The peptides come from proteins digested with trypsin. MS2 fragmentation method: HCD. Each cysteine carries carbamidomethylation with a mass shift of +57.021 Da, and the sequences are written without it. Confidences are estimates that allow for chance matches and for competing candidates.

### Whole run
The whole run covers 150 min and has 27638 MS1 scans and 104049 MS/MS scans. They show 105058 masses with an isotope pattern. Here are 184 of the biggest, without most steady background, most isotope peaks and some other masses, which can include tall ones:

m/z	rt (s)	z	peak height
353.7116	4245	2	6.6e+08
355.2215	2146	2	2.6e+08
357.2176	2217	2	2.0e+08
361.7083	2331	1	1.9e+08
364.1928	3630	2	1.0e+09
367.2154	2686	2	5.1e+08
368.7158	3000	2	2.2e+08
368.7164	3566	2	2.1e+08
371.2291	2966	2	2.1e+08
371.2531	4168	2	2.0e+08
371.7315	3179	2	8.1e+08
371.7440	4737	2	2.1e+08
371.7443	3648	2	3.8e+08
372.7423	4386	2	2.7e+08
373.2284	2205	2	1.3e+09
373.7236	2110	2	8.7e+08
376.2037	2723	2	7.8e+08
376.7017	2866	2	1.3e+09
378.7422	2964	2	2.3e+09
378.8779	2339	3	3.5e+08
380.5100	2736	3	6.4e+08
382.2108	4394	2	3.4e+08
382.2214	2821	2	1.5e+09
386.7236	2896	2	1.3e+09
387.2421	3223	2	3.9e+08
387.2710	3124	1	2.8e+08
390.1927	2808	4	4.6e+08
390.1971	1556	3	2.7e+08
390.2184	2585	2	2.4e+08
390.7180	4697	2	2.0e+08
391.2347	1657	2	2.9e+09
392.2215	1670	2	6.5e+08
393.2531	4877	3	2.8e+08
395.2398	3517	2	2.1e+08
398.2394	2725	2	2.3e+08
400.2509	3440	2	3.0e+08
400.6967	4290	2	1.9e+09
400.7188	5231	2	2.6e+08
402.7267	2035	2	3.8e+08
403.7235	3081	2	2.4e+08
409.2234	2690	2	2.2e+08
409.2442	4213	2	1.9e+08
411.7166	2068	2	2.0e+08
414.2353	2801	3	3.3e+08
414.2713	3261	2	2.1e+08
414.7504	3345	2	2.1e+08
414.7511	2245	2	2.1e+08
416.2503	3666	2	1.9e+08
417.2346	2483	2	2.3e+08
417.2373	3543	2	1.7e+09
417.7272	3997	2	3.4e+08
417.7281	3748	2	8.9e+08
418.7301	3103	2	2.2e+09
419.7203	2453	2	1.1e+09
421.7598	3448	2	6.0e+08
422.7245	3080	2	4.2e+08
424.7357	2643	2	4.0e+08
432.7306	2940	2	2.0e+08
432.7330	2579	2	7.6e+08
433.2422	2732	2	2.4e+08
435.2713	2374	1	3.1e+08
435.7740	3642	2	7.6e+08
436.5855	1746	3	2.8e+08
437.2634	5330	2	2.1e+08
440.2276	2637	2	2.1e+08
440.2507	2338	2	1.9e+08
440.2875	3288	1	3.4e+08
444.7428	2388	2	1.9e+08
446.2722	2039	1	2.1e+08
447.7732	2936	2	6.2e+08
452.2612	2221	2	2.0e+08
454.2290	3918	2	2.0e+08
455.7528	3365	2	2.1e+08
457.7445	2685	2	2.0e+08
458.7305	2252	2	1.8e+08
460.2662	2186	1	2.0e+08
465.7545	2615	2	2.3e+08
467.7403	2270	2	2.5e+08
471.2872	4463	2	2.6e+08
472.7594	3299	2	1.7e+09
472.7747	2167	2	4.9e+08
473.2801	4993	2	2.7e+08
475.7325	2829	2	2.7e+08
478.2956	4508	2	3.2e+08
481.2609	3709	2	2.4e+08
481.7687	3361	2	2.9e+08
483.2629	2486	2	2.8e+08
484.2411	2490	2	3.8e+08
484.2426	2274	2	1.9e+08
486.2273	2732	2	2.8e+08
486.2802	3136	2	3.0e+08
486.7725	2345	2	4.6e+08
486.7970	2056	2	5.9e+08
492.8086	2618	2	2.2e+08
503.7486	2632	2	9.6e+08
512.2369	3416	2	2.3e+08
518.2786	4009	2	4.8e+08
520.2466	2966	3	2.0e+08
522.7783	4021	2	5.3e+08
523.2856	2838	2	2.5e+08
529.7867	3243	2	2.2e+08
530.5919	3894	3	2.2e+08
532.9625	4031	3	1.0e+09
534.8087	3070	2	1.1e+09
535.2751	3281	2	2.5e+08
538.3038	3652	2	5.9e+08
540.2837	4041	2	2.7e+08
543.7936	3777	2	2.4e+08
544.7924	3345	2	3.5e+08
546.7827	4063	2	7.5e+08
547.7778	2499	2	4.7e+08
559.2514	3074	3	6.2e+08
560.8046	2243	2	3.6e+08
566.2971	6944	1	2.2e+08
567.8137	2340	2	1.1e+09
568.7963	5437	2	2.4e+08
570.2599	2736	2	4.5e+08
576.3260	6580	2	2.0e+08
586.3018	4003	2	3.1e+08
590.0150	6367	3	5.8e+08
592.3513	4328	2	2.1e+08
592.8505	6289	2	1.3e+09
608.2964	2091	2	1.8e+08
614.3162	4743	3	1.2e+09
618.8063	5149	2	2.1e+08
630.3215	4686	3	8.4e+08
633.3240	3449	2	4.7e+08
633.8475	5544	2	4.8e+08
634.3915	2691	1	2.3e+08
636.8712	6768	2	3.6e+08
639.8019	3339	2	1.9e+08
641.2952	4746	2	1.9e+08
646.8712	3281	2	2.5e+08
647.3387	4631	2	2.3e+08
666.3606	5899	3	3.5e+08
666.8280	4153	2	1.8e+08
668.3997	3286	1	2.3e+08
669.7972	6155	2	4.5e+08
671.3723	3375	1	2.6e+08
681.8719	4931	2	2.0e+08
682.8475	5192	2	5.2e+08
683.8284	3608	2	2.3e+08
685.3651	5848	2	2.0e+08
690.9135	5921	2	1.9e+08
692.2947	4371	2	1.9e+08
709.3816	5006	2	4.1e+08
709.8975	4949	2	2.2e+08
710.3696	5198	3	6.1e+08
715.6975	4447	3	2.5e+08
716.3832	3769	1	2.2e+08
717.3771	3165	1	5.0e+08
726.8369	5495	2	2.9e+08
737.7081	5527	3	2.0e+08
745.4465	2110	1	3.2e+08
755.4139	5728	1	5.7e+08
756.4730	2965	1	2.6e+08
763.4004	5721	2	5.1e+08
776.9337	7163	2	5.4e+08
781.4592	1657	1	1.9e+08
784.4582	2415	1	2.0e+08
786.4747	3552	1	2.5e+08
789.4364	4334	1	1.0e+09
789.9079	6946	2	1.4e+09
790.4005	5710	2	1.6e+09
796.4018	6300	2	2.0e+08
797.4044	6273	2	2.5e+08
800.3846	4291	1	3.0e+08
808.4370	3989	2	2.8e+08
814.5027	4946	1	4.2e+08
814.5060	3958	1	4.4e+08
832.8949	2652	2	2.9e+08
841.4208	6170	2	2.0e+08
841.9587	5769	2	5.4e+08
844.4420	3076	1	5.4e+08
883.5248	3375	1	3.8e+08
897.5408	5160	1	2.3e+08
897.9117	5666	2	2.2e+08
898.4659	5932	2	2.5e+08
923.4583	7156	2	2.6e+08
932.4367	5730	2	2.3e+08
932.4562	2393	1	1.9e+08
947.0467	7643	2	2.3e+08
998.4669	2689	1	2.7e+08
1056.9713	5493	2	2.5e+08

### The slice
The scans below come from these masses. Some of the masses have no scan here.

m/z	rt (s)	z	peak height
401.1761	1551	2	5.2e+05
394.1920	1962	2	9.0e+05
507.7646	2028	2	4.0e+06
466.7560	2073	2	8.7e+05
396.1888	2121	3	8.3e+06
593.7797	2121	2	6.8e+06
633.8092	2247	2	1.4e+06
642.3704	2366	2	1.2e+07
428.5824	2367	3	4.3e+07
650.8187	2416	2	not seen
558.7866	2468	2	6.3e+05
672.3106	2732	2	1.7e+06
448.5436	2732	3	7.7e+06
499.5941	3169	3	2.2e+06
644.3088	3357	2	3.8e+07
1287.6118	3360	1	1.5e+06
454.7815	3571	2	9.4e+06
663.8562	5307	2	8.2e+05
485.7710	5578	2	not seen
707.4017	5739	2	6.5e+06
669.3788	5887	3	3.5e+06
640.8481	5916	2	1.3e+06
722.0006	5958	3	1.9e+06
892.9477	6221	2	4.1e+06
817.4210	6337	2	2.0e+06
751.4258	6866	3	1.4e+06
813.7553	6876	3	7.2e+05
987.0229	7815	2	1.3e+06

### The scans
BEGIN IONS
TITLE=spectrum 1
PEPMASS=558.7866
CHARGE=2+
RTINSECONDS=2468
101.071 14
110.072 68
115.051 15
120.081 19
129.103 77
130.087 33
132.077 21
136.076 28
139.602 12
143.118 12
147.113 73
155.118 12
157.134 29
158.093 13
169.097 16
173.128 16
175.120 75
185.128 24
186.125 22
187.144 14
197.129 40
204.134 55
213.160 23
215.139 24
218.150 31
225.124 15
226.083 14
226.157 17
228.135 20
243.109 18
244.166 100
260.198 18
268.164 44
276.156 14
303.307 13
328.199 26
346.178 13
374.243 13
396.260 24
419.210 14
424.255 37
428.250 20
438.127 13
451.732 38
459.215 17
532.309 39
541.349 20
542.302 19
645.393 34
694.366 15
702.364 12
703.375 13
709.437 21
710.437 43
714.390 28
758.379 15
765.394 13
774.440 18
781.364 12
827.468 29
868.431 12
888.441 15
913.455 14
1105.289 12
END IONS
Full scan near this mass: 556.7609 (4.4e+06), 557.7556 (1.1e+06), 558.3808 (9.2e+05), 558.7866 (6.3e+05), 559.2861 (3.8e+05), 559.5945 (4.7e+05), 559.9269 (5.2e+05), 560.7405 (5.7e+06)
Interpretation: GGNNELGTAVGK - 99%
Assignments: [(115.051, "b2"), (129.103, "y1-H2O"), (130.087, "y1-NH3"), (147.113, "y1"), (186.125, "y2-H2O"), (204.134, "y2"), (374.243, "y4"), (532.309, "y6"), (645.393, "y7"), (774.440, "y8")]

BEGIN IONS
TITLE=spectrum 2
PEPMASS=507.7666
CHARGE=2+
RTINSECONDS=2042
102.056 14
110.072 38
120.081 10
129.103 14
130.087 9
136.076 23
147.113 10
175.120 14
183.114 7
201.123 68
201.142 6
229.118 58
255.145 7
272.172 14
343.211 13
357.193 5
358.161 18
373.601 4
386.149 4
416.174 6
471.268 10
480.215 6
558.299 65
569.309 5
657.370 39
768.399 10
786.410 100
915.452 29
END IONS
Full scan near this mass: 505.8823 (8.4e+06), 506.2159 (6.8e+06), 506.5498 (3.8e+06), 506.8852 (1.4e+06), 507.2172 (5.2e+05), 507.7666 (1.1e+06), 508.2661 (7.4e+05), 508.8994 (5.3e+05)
Interpretation: VEEVSQAPR - 99%
Assignments: [(102.056, "imm E"), (175.120, "y1"), (201.123, "a2"), (229.118, "b2"), (255.145, "y2-NH3"), (272.172, "y2"), (343.211, "y3"), (358.161, "b3"), (471.268, "y4"), (558.299, "y5"), (657.370, "y6"), (768.399, "y7-H2O"), (786.410, "y7"), (915.452, "y8")]

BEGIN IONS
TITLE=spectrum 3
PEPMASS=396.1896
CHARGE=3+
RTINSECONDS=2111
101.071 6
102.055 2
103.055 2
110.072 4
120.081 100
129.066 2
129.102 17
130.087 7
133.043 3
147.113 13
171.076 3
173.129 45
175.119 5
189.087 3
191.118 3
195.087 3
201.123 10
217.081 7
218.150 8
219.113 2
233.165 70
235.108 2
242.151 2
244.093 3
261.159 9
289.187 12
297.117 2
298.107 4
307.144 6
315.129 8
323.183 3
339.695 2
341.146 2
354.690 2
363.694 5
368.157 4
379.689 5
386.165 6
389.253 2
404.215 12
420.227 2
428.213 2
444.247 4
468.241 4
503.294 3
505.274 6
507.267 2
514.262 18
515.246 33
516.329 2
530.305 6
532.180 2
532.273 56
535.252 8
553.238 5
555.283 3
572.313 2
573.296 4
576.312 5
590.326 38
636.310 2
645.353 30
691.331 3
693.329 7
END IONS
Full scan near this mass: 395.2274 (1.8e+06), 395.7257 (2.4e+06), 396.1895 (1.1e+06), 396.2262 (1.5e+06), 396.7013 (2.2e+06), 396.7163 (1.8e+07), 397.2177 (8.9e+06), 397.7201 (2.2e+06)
Interpretation: GHTEAGVDLCK - 90%
Assignments: [(102.055, "imm E"), (110.072, "imm H"), (129.102, "y1-H2O"), (130.087, "y1-NH3"), (133.043, "imm C(cam)"), (147.113, "y1"), (195.087, "b2"), (307.144, "y2"), (420.227, "y3"), (535.252, "y4"), (553.238, "b6")]

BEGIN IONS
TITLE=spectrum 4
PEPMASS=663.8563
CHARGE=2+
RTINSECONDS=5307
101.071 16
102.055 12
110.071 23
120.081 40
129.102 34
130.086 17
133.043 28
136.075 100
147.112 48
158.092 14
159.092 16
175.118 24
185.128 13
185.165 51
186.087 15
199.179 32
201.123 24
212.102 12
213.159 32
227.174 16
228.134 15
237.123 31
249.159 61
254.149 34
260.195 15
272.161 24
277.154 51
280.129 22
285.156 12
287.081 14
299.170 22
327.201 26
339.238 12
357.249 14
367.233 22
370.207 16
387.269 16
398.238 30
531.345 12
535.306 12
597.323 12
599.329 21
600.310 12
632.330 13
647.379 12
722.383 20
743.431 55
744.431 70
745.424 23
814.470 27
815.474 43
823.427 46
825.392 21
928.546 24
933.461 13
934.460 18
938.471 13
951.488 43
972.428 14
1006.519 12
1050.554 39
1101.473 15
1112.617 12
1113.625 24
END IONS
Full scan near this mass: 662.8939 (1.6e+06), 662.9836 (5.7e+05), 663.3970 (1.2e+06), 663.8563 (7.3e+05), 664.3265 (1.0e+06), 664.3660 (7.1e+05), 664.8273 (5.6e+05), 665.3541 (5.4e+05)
Interpretation: YLVQTYGDVLR - 99%
Assignments: [(101.071, "imm Q"), (136.075, "imm Y"), (158.092, "y1-NH3"), (175.118, "y1"), (249.159, "a2"), (277.154, "b2"), (387.269, "y3"), (722.383, "y6"), (823.427, "y7"), (934.460, "y8-NH3"), (951.488, "y8"), (1050.554, "y9")]

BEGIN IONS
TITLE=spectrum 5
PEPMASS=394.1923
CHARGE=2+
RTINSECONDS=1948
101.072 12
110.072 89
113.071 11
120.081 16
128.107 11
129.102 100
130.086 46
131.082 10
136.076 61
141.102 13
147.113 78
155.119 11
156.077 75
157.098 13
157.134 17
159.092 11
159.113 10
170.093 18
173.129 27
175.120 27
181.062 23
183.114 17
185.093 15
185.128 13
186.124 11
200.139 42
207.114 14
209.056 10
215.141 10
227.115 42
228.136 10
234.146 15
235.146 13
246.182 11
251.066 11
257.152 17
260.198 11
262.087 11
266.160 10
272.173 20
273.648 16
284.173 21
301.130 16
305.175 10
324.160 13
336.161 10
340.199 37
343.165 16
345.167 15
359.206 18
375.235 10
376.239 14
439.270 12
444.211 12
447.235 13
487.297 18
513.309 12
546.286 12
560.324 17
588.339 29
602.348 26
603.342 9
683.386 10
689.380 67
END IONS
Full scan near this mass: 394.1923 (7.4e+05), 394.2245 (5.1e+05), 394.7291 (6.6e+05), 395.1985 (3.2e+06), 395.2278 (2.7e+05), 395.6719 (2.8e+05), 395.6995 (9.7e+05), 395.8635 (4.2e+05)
Interpretation: NM[+15.9949]SVIAH - 99%
Assignments: [(110.072, "imm H"), (156.077, "y1"), (227.115, "y2"), (262.087, "b2"), (340.199, "y3"), (439.270, "y4")]

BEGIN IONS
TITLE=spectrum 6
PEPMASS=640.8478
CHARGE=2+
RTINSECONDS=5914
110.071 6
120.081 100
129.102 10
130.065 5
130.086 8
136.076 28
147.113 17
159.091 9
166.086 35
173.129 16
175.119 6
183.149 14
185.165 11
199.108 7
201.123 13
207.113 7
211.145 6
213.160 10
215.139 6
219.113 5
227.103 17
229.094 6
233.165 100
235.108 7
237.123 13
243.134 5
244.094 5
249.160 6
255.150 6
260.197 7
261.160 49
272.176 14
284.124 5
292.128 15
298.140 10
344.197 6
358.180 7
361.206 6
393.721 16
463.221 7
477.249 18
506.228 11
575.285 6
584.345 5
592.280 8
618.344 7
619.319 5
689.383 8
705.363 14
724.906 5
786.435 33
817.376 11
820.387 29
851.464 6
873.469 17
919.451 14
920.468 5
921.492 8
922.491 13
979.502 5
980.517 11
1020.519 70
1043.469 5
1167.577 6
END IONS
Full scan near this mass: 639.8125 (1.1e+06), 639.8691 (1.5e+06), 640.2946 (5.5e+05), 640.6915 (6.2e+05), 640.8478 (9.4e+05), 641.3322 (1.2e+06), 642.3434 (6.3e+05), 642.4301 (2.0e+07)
Interpretation: FIFSPASGIVDK - 99%
Assignments: [(120.081, "imm F"), (129.102, "y1-H2O"), (130.086, "y1-NH3"), (147.113, "y1"), (185.165, "int(IV-CO)"), (207.113, "int(FS-CO)"), (213.160, "int(IV)"), (233.165, "a2"), (235.108, "int(FS)"), (261.160, "b2"), (361.206, "y3"), (393.721, "y8^2"), (477.249, "b4-H2O"), (618.344, "y6"), (689.383, "y7"), (786.435, "y8"), (873.469, "y9")]

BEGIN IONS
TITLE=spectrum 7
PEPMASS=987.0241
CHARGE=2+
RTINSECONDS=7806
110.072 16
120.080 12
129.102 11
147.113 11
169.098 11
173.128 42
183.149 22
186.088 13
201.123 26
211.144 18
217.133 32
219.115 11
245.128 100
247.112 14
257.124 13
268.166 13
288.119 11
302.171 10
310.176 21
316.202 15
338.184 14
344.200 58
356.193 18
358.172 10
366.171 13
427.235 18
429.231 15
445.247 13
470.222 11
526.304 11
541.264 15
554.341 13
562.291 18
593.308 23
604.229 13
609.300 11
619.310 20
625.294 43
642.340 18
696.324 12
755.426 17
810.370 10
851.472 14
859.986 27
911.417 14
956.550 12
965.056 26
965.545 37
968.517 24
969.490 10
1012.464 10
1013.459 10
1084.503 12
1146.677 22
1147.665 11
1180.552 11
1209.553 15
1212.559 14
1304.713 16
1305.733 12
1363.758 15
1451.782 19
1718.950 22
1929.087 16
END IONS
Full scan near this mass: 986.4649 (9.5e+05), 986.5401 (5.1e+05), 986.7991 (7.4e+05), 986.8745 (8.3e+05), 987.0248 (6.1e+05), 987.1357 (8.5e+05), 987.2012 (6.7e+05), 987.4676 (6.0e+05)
Interpretation: ITDVVNIGIGGSDLGPVM[+15.9949]VT - 85%
Assignments: [(201.123, "y2-H2O"), (302.171, "a3"), (366.171, "y3"), (429.231, "b4"), (562.291, "y5"), (619.310, "y6"), (642.340, "b6"), (755.426, "b7"), (965.545, "b10-NH3")]

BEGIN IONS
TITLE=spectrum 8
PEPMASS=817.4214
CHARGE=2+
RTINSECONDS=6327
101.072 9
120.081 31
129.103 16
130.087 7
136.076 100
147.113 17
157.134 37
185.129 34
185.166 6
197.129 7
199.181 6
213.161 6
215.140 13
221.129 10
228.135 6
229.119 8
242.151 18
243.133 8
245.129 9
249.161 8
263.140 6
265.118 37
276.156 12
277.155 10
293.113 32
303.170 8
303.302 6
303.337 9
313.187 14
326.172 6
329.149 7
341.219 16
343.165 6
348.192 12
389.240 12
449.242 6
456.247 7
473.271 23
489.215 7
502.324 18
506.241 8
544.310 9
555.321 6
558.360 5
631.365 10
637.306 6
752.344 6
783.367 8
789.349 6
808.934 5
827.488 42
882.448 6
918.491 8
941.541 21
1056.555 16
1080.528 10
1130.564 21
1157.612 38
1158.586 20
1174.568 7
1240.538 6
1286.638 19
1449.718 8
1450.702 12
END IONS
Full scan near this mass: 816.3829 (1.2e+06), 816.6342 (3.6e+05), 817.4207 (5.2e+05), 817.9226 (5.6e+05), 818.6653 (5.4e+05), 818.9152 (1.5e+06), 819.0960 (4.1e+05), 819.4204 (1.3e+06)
Interpretation: ALYETDNPVELLEK - 99%
Assignments: [(129.103, "y1-H2O"), (130.087, "y1-NH3"), (136.076, "imm Y"), (147.113, "y1"), (157.134, "a2"), (185.129, "b2"), (197.129, "int(PV)"), (215.140, "int(EL-CO)"), (229.119, "int(VE)"), (243.133, "int(EL)"), (249.161, "int(LY-CO)"), (265.118, "int(YE-CO)"), (276.156, "y2"), (277.155, "int(LY)"), (293.113, "int(YE)"), (326.172, "int(PVE)"), (348.192, "b3"), (389.240, "y3"), (502.324, "y4"), (631.365, "y5"), (789.349, "b7-H2O"), (827.488, "y7"), (1056.555, "y9"), (1157.612, "y10"), (1286.638, "y11"), (1449.718, "y12")]

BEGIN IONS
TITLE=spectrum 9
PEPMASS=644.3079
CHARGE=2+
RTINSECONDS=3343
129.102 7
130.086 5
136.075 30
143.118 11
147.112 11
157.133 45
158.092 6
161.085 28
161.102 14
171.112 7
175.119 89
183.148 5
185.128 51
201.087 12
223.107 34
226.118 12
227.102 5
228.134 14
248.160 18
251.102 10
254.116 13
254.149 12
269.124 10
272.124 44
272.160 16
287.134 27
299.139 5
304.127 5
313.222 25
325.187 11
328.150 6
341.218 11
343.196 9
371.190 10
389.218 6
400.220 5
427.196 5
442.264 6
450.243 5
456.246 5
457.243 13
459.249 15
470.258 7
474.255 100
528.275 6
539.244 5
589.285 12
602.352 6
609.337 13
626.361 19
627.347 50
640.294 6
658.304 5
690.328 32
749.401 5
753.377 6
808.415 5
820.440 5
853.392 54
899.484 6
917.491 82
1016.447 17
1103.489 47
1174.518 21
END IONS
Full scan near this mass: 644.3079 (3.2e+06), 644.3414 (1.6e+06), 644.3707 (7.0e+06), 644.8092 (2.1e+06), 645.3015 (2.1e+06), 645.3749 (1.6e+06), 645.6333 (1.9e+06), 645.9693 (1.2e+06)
Interpretation: IASYYTDPETK - 99%
Assignments: [(129.102, "y1-H2O"), (130.086, "y1-NH3"), (136.075, "imm Y"), (147.112, "y1"), (157.133, "a2"), (185.128, "b2"), (223.107, "int(SY-CO)"), (227.102, "int(PE)"), (248.160, "y2"), (251.102, "int(SY)"), (254.149, "b3-H2O"), (272.160, "b3"), (328.150, "int(PET)"), (427.196, "y7^2"), (456.246, "y4-H2O"), (474.255, "y4"), (589.285, "y5"), (690.328, "y6"), (853.392, "y7"), (1016.447, "y8"), (1103.489, "y9"), (1174.518, "y10")]

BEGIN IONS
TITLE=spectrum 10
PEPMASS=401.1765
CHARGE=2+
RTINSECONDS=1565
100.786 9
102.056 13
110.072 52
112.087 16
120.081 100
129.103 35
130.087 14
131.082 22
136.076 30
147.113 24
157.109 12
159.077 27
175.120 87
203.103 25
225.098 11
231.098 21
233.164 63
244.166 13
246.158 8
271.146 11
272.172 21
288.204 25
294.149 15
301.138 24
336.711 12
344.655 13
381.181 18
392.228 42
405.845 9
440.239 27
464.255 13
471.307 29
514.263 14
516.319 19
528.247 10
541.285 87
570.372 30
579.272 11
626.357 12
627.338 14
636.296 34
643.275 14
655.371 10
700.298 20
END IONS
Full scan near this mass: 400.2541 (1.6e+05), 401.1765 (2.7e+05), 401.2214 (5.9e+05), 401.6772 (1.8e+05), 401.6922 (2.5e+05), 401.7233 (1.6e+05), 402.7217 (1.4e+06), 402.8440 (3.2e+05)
Interpretation: TGDFSM[+15.9949]K - 99%
Assignments: [(120.081, "imm F"), (129.103, "y1-H2O"), (130.087, "y1-NH3"), (131.082, "a2"), (147.113, "y1"), (159.077, "b2"), (294.149, "y2"), (381.181, "y3"), (528.247, "y4"), (636.296, "y6-CH4SO"), (643.275, "y5"), (700.298, "y6")]

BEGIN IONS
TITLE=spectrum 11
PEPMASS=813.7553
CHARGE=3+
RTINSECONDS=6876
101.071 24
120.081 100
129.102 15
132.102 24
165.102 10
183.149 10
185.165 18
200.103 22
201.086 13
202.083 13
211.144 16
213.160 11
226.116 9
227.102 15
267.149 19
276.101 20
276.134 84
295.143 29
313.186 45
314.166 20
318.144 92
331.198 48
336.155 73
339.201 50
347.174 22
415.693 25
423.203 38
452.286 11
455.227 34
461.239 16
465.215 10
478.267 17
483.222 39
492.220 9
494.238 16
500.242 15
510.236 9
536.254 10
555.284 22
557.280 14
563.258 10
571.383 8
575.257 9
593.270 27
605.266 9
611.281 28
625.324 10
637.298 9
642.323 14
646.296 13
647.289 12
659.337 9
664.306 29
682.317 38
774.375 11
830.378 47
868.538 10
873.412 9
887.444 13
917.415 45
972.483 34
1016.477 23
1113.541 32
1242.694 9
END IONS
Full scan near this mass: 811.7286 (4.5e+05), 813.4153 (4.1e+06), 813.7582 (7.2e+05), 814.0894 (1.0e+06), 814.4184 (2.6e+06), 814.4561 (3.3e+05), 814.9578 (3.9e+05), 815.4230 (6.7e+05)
Interpretation: AELSQLCAVPLQIVSPQSNKPC - 90%
Assignments: [(101.071, "imm Q"), (201.086, "b2"), (276.101, "y2"), (314.166, "b3"), (415.693, "y7^2"), (605.266, "y5"), (625.324, "b6-NH3"), (830.378, "y7"), (873.412, "b8"), (917.415, "y8"), (972.483, "b9"), (1016.477, "y9")]

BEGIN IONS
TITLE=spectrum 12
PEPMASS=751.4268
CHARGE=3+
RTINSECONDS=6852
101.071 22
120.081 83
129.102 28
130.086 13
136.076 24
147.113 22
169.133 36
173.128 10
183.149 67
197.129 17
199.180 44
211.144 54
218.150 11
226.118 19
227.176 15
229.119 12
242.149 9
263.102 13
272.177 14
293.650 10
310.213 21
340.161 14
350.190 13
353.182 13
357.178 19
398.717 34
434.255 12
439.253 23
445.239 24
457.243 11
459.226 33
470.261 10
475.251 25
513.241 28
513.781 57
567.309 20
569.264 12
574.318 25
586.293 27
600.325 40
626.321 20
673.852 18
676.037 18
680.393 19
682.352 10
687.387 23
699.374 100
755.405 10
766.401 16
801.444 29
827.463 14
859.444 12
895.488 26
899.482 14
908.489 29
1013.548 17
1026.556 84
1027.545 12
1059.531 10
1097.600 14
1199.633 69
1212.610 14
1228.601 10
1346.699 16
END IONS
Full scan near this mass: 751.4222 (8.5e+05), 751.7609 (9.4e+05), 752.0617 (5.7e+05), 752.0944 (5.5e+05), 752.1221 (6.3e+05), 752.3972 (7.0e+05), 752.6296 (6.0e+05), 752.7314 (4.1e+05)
Interpretation: LLPIVEQLFPSNTINKPNSK - 90%
Assignments: [(101.071, "imm Q"), (120.081, "imm F"), (129.102, "y1-H2O"), (130.086, "y1-NH3"), (147.113, "y1"), (199.180, "a2"), (227.176, "b2"), (310.213, "int(PIV)"), (357.178, "int(VEQ)"), (439.253, "int(PIVE)"), (445.239, "y4"), (470.261, "int(IVEQ)"), (567.309, "int(PIVEQ)"), (600.325, "y11^2"), (673.852, "y12^2"), (676.037, "y18^3"), (680.393, "int(PIVEQL)"), (687.387, "y6"), (899.482, "y16-H2O^2"), (908.489, "y16^2"), (1013.548, "y18^2"), (1199.633, "y11"), (1346.699, "y12")]

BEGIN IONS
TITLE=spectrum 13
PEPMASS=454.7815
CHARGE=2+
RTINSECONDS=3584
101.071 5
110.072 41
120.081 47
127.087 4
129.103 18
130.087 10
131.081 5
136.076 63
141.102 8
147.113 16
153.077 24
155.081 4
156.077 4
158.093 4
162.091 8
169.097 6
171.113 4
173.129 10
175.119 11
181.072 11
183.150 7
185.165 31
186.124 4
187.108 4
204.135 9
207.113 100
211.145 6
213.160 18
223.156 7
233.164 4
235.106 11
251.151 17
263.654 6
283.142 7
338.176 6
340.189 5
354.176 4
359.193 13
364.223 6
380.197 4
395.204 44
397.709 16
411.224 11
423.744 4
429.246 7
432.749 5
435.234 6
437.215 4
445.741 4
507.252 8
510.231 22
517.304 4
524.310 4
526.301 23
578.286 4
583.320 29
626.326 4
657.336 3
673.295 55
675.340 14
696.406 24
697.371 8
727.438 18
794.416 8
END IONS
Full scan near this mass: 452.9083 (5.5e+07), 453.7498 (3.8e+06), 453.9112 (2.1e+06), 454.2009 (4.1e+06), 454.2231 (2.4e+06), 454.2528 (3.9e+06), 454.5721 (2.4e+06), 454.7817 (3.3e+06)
Interpretation: VLIGPPGAGK - 98%
Assignments: [(129.103, "y1-H2O"), (130.087, "y1-NH3"), (147.113, "y1"), (185.165, "a2"), (186.124, "y2-H2O"), (187.108, "y2-NH3"), (204.135, "y2"), (213.160, "b2"), (263.654, "y6^2"), (283.142, "int(PGAG)"), (340.189, "y8-NH3^2"), (380.197, "int(PPGAG)"), (429.246, "y5"), (526.301, "y6"), (583.320, "y7"), (696.406, "y8")]

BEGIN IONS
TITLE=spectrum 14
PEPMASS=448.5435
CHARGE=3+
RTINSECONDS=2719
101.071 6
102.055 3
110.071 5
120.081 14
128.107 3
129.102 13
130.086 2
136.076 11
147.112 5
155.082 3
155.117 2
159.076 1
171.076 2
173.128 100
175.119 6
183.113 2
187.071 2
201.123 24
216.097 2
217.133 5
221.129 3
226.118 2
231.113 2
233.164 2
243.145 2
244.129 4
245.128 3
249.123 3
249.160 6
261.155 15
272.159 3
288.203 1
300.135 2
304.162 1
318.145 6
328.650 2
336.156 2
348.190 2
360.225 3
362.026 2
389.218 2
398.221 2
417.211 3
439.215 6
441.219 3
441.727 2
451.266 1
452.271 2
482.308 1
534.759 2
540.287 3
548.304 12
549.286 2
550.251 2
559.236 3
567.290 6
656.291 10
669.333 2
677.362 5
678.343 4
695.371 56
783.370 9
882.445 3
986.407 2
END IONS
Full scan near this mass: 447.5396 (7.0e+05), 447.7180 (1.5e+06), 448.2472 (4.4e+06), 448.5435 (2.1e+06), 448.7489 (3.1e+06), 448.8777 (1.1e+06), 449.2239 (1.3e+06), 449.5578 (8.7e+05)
Interpretation: YFQRGGDCVNK - 85%
Assignments: [(101.071, "imm Q"), (120.081, "imm F"), (129.102, "y1-H2O"), (130.086, "y1-NH3"), (136.076, "imm Y"), (147.112, "y1"), (243.145, "y2-H2O"), (244.129, "y2-NH3"), (261.155, "y2"), (318.145, "y5^2"), (360.225, "y3")]

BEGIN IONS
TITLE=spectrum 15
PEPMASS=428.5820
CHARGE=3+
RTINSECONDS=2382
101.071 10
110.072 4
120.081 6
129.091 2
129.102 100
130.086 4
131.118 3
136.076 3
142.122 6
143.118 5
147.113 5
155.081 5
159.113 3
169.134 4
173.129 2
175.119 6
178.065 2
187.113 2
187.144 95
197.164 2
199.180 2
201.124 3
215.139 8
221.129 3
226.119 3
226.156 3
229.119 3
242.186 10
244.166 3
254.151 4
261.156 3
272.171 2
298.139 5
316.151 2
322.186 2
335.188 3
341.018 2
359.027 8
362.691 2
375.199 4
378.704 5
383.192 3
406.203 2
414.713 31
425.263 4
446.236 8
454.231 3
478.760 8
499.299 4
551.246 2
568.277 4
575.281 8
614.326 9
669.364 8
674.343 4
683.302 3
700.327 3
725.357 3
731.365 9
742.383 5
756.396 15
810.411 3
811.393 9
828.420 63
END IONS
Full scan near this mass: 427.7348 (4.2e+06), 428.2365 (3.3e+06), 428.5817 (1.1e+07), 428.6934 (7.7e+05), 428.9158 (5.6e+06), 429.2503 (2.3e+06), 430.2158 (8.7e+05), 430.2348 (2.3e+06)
Interpretation: TILKPGVEANNK - 99%
Assignments: [(129.102, "y1-H2O"), (130.086, "y1-NH3"), (147.113, "y1"), (155.081, "int(PG)"), (187.144, "a2"), (201.124, "int(VE-CO)"), (215.139, "b2"), (226.156, "int(KP)"), (229.119, "int(VE)"), (242.186, "int(LK)"), (254.151, "int(PGV)"), (261.156, "y2"), (375.199, "y3"), (383.192, "int(PGVE)"), (406.203, "y8-NH3^2"), (414.713, "y8^2"), (446.236, "y4"), (454.231, "int(PGVEA)"), (478.760, "y9^2"), (575.281, "y5"), (674.343, "y6"), (731.365, "y7"), (810.411, "y8-H2O"), (811.393, "y8-NH3"), (828.420, "y8")]

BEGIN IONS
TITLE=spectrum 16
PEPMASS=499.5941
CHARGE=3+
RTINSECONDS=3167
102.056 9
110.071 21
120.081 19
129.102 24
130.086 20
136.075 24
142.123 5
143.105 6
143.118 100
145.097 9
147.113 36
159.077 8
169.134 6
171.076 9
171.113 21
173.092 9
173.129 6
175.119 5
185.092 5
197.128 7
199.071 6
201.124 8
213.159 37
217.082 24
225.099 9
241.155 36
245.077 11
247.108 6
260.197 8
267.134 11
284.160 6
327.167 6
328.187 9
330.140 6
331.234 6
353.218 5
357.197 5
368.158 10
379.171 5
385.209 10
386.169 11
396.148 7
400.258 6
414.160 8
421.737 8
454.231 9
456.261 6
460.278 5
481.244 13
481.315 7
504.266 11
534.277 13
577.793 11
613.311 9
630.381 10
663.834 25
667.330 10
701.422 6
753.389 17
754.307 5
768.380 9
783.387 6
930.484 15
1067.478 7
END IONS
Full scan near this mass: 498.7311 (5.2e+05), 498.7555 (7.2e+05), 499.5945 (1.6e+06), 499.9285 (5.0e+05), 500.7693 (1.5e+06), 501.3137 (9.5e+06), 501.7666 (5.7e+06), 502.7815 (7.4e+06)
Interpretation: GITASHNDAGIEAIK - 99%
Assignments: [(102.056, "imm E"), (110.071, "imm H"), (129.102, "y1-H2O"), (130.086, "y1-NH3"), (143.118, "a2"), (147.113, "y1"), (171.113, "b2"), (260.197, "y2"), (331.234, "y3"), (460.278, "y4"), (534.277, "y10^2"), (577.793, "y11^2"), (613.311, "y12^2"), (630.381, "y6"), (663.834, "y13^2"), (701.422, "y7"), (930.484, "y9")]

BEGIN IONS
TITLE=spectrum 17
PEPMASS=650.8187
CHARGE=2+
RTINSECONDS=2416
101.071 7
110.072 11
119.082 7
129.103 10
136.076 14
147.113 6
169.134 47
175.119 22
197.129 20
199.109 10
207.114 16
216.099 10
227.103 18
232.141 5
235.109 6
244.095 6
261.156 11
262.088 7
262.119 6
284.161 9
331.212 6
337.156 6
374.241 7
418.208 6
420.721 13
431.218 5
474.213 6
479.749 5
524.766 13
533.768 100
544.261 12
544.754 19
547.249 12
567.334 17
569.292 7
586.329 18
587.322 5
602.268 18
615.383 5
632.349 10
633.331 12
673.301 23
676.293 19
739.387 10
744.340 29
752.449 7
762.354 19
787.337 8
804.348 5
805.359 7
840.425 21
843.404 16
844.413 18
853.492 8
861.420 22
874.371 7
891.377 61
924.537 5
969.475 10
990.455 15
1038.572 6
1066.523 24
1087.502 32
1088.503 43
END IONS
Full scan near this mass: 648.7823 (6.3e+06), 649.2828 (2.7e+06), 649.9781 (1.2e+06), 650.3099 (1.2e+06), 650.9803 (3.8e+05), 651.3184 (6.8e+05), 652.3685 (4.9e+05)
Interpretation: YAPETGDHVVGR - 99%
Assignments: [(110.072, "imm H"), (136.076, "imm Y"), (175.119, "y1"), (207.114, "a2"), (232.141, "y2"), (235.109, "b2"), (331.212, "y3"), (420.721, "y8^2"), (524.766, "y10-H2O^2"), (533.768, "y10^2"), (567.334, "y5"), (569.292, "y11^2"), (739.387, "y7"), (840.425, "y8"), (969.475, "y9"), (1066.523, "y10")]
Likely also present: EPQHQAAVPVSQEENER [z=3] - b2 227.103, y3 418.208, y4 547.249, y5 676.293, b7 762.354, y6 804.348, b8 861.420, y7 891.377, y8 990.455, y9 1087.502

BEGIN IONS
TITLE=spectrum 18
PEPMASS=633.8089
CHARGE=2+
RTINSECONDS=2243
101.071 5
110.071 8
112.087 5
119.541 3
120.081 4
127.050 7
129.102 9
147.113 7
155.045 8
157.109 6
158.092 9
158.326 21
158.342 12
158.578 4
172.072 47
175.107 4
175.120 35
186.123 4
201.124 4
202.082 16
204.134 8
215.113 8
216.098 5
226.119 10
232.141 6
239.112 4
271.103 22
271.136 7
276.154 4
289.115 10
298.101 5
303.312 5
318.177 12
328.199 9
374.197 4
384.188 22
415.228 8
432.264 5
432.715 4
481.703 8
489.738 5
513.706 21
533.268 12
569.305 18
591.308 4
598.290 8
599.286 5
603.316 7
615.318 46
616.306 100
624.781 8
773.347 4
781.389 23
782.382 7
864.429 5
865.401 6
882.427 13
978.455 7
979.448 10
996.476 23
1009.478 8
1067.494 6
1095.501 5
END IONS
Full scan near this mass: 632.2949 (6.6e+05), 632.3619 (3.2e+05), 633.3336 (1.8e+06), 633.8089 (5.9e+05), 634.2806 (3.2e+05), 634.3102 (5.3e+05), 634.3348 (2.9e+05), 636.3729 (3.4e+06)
Interpretation: GNVNTFTSQNGK - 99%
Assignments: [(101.071, "imm Q"), (120.081, "imm F"), (129.102, "y1-H2O"), (147.113, "y1"), (155.045, "b2-NH3"), (172.072, "b2"), (186.123, "y2-H2O"), (204.134, "y2"), (216.098, "int(NT)"), (271.136, "b3"), (318.177, "y3"), (432.715, "y8-H2O^2"), (489.738, "y9-H2O^2"), (533.268, "y5"), (616.306, "y6-H2O"), (781.389, "y7"), (864.429, "y8-H2O"), (865.401, "y8-NH3"), (882.427, "y8"), (978.455, "y9-H2O"), (979.448, "y9-NH3"), (996.476, "y9")]

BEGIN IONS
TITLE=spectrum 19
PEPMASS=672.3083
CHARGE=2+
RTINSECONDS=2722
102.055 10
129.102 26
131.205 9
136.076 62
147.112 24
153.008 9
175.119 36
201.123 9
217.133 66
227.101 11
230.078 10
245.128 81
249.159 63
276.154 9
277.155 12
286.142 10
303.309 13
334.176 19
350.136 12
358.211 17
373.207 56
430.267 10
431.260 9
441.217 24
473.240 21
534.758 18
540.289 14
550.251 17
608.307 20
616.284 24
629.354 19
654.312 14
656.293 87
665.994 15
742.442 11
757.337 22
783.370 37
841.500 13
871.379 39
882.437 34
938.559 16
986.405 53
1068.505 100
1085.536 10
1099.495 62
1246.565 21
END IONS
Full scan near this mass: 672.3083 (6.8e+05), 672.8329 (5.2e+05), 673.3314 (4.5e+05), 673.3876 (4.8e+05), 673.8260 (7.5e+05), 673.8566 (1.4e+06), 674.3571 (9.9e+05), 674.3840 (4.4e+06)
Interpretation: PFLDNTPSHCR - 99%
Assignments: [(175.119, "y1"), (217.133, "a2"), (230.078, "int(DN)"), (245.128, "b2"), (286.142, "int(TPS)"), (358.211, "b3"), (473.240, "b4"), (550.251, "y9^2"), (656.293, "y5"), (757.337, "y6"), (871.379, "y7"), (986.405, "y8"), (1099.495, "y9"), (1246.565, "y10")]

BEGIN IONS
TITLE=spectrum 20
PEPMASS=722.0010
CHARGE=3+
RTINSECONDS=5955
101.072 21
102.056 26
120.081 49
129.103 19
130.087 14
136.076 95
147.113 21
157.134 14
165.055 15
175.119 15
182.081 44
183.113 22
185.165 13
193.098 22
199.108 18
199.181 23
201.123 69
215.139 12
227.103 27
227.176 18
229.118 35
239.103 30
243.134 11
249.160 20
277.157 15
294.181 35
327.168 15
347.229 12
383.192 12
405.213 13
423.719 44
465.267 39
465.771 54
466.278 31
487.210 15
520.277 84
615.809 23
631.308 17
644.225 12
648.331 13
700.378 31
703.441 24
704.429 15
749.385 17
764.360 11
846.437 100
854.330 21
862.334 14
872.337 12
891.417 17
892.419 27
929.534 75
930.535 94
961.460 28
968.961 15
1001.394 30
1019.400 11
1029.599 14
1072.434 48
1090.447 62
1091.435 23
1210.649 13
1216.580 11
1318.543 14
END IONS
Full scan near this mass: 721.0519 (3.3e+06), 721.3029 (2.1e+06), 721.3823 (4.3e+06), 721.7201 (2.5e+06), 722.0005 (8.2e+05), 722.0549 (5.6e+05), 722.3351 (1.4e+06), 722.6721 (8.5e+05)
Interpretation: EVFEDHDFAIDPTQPEFK - 99%
Assignments: [(101.072, "imm Q"), (102.056, "a1"), (120.081, "imm F"), (129.103, "y1-H2O"), (130.087, "y1-NH3"), (147.113, "y1"), (199.108, "int(PT)"), (201.123, "a2"), (227.103, "int(PE)"), (229.118, "b2"), (277.157, "y2-NH3"), (294.181, "y2"), (327.168, "int(PTQ)"), (405.213, "y3-H2O"), (423.719, "y7^2"), (520.277, "y4"), (631.308, "y5-NH3"), (648.331, "y5"), (749.385, "y6"), (764.360, "y13-NH3^2"), (846.437, "y7"), (854.330, "b7-H2O"), (872.337, "b7"), (961.460, "y8"), (1001.394, "b8-H2O"), (1019.400, "b8"), (1072.434, "b9-H2O"), (1090.447, "b9"), (1318.543, "b11")]

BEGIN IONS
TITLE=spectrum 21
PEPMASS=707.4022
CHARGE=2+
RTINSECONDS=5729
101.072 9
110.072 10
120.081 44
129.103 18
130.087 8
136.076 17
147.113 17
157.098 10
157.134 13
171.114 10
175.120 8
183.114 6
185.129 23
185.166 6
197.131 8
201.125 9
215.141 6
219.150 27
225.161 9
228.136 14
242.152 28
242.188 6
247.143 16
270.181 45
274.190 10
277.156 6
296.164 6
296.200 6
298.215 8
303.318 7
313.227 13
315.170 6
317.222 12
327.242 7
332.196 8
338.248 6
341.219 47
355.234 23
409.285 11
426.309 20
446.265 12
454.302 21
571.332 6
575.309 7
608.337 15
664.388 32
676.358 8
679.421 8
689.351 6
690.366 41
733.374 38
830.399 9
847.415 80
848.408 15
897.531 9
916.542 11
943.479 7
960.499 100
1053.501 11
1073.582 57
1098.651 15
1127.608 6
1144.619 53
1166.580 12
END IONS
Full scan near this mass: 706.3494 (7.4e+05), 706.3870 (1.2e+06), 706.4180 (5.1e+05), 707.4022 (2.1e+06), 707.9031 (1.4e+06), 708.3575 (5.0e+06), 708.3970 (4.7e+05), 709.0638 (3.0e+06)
Interpretation: VGIALLNGTEEGLK - 99%
Assignments: [(129.103, "a2"), (130.087, "y1-NH3"), (147.113, "y1"), (157.098, "b2"), (157.134, "int(IA-CO)"), (171.114, "int(GI)"), (185.129, "int(IA)"), (228.136, "int(LN)"), (242.152, "int(GIA)"), (242.188, "a3"), (270.181, "b3"), (298.215, "int(IAL)"), (317.222, "y3"), (341.219, "b4"), (355.234, "int(GIAL)"), (426.309, "a5"), (446.265, "y4"), (454.302, "b5"), (575.309, "y5"), (676.358, "y6"), (733.374, "y7"), (830.399, "y8-NH3"), (847.415, "y8"), (943.479, "y9-NH3"), (960.499, "y9"), (1073.582, "y10"), (1127.608, "y11-NH3"), (1144.619, "y11")]

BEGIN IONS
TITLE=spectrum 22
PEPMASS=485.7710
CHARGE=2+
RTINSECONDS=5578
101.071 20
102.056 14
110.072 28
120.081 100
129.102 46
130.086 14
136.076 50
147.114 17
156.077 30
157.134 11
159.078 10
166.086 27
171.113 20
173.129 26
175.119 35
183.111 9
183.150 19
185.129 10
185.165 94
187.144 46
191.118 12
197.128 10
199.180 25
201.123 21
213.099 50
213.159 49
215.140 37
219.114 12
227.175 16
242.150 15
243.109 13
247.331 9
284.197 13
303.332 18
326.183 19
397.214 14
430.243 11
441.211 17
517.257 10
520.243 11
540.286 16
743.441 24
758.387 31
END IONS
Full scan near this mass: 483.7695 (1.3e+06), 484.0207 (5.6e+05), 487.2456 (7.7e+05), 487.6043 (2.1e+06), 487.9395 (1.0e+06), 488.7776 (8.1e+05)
Interpretation: IVAFVDIGH - 99%
Assignments: [(110.072, "imm H"), (120.081, "imm F"), (156.077, "y1"), (171.113, "int(VA)"), (185.165, "a2"), (191.118, "int(AF-CO)"), (213.099, "y2"), (213.159, "b2"), (219.114, "int(AF)"), (284.197, "b3"), (326.183, "y3"), (441.211, "y4"), (758.387, "y7")]

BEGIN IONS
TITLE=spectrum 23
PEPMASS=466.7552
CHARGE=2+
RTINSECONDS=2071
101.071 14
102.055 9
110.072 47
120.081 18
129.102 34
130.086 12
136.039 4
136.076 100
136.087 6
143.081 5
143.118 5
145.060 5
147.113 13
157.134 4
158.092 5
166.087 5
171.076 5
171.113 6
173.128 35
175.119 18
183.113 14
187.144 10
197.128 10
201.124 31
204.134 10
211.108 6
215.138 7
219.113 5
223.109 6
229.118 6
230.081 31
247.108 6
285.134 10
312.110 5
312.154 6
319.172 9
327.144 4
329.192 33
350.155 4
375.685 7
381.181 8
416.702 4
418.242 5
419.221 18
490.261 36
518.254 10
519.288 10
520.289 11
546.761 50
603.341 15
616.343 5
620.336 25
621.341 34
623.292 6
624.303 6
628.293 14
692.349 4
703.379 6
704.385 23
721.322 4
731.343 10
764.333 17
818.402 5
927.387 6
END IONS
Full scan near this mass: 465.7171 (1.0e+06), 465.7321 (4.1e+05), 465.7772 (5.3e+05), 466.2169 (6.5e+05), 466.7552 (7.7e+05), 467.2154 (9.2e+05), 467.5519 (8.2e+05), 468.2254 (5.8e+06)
Interpretation: EVTLASQGK - 99%
Assignments: [(101.071, "imm Q"), (102.055, "a1"), (129.102, "y1-H2O"), (130.086, "y1-NH3"), (147.113, "y1"), (201.124, "a2"), (204.134, "y2"), (211.108, "b2-H2O"), (229.118, "b2"), (312.154, "b3-H2O"), (419.221, "y4"), (490.261, "y5"), (603.341, "y6"), (704.385, "y7")]

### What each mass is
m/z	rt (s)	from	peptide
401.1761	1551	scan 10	TGDFSM[+15.9949]K
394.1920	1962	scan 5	NM[+15.9949]SVIAH
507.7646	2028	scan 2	VEEVSQAPR
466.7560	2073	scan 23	EVTLASQGK
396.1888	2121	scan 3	GHTEAGVDLCK
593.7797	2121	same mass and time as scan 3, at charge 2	GHTEAGVDLCK
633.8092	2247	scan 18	GNVNTFTSQNGK
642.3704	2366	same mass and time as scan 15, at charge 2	TILKPGVEANNK
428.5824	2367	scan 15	TILKPGVEANNK
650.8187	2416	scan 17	YAPETGDHVVGR
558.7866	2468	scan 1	GGNNELGTAVGK
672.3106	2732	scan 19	PFLDNTPSHCR
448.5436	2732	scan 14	YFQRGGDCVNK
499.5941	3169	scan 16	GITASHNDAGIEAIK
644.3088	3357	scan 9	IASYYTDPETK
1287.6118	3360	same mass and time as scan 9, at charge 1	IASYYTDPETK
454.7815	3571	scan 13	VLIGPPGAGK
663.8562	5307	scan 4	YLVQTYGDVLR
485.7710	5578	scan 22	IVAFVDIGH
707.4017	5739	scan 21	VGIALLNGTEEGLK
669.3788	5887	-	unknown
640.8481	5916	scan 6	FIFSPASGIVDK
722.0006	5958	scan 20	EVFEDHDFAIDPTQPEFK
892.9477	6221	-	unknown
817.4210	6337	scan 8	ALYETDNPVELLEK
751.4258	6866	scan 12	LLPIVEQLFPSNTINKPNSK
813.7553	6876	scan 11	AELSQLCAVPLQIVSPQSNKPC
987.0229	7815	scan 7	ITDVVNIGIGGSDLGPVM[+15.9949]VT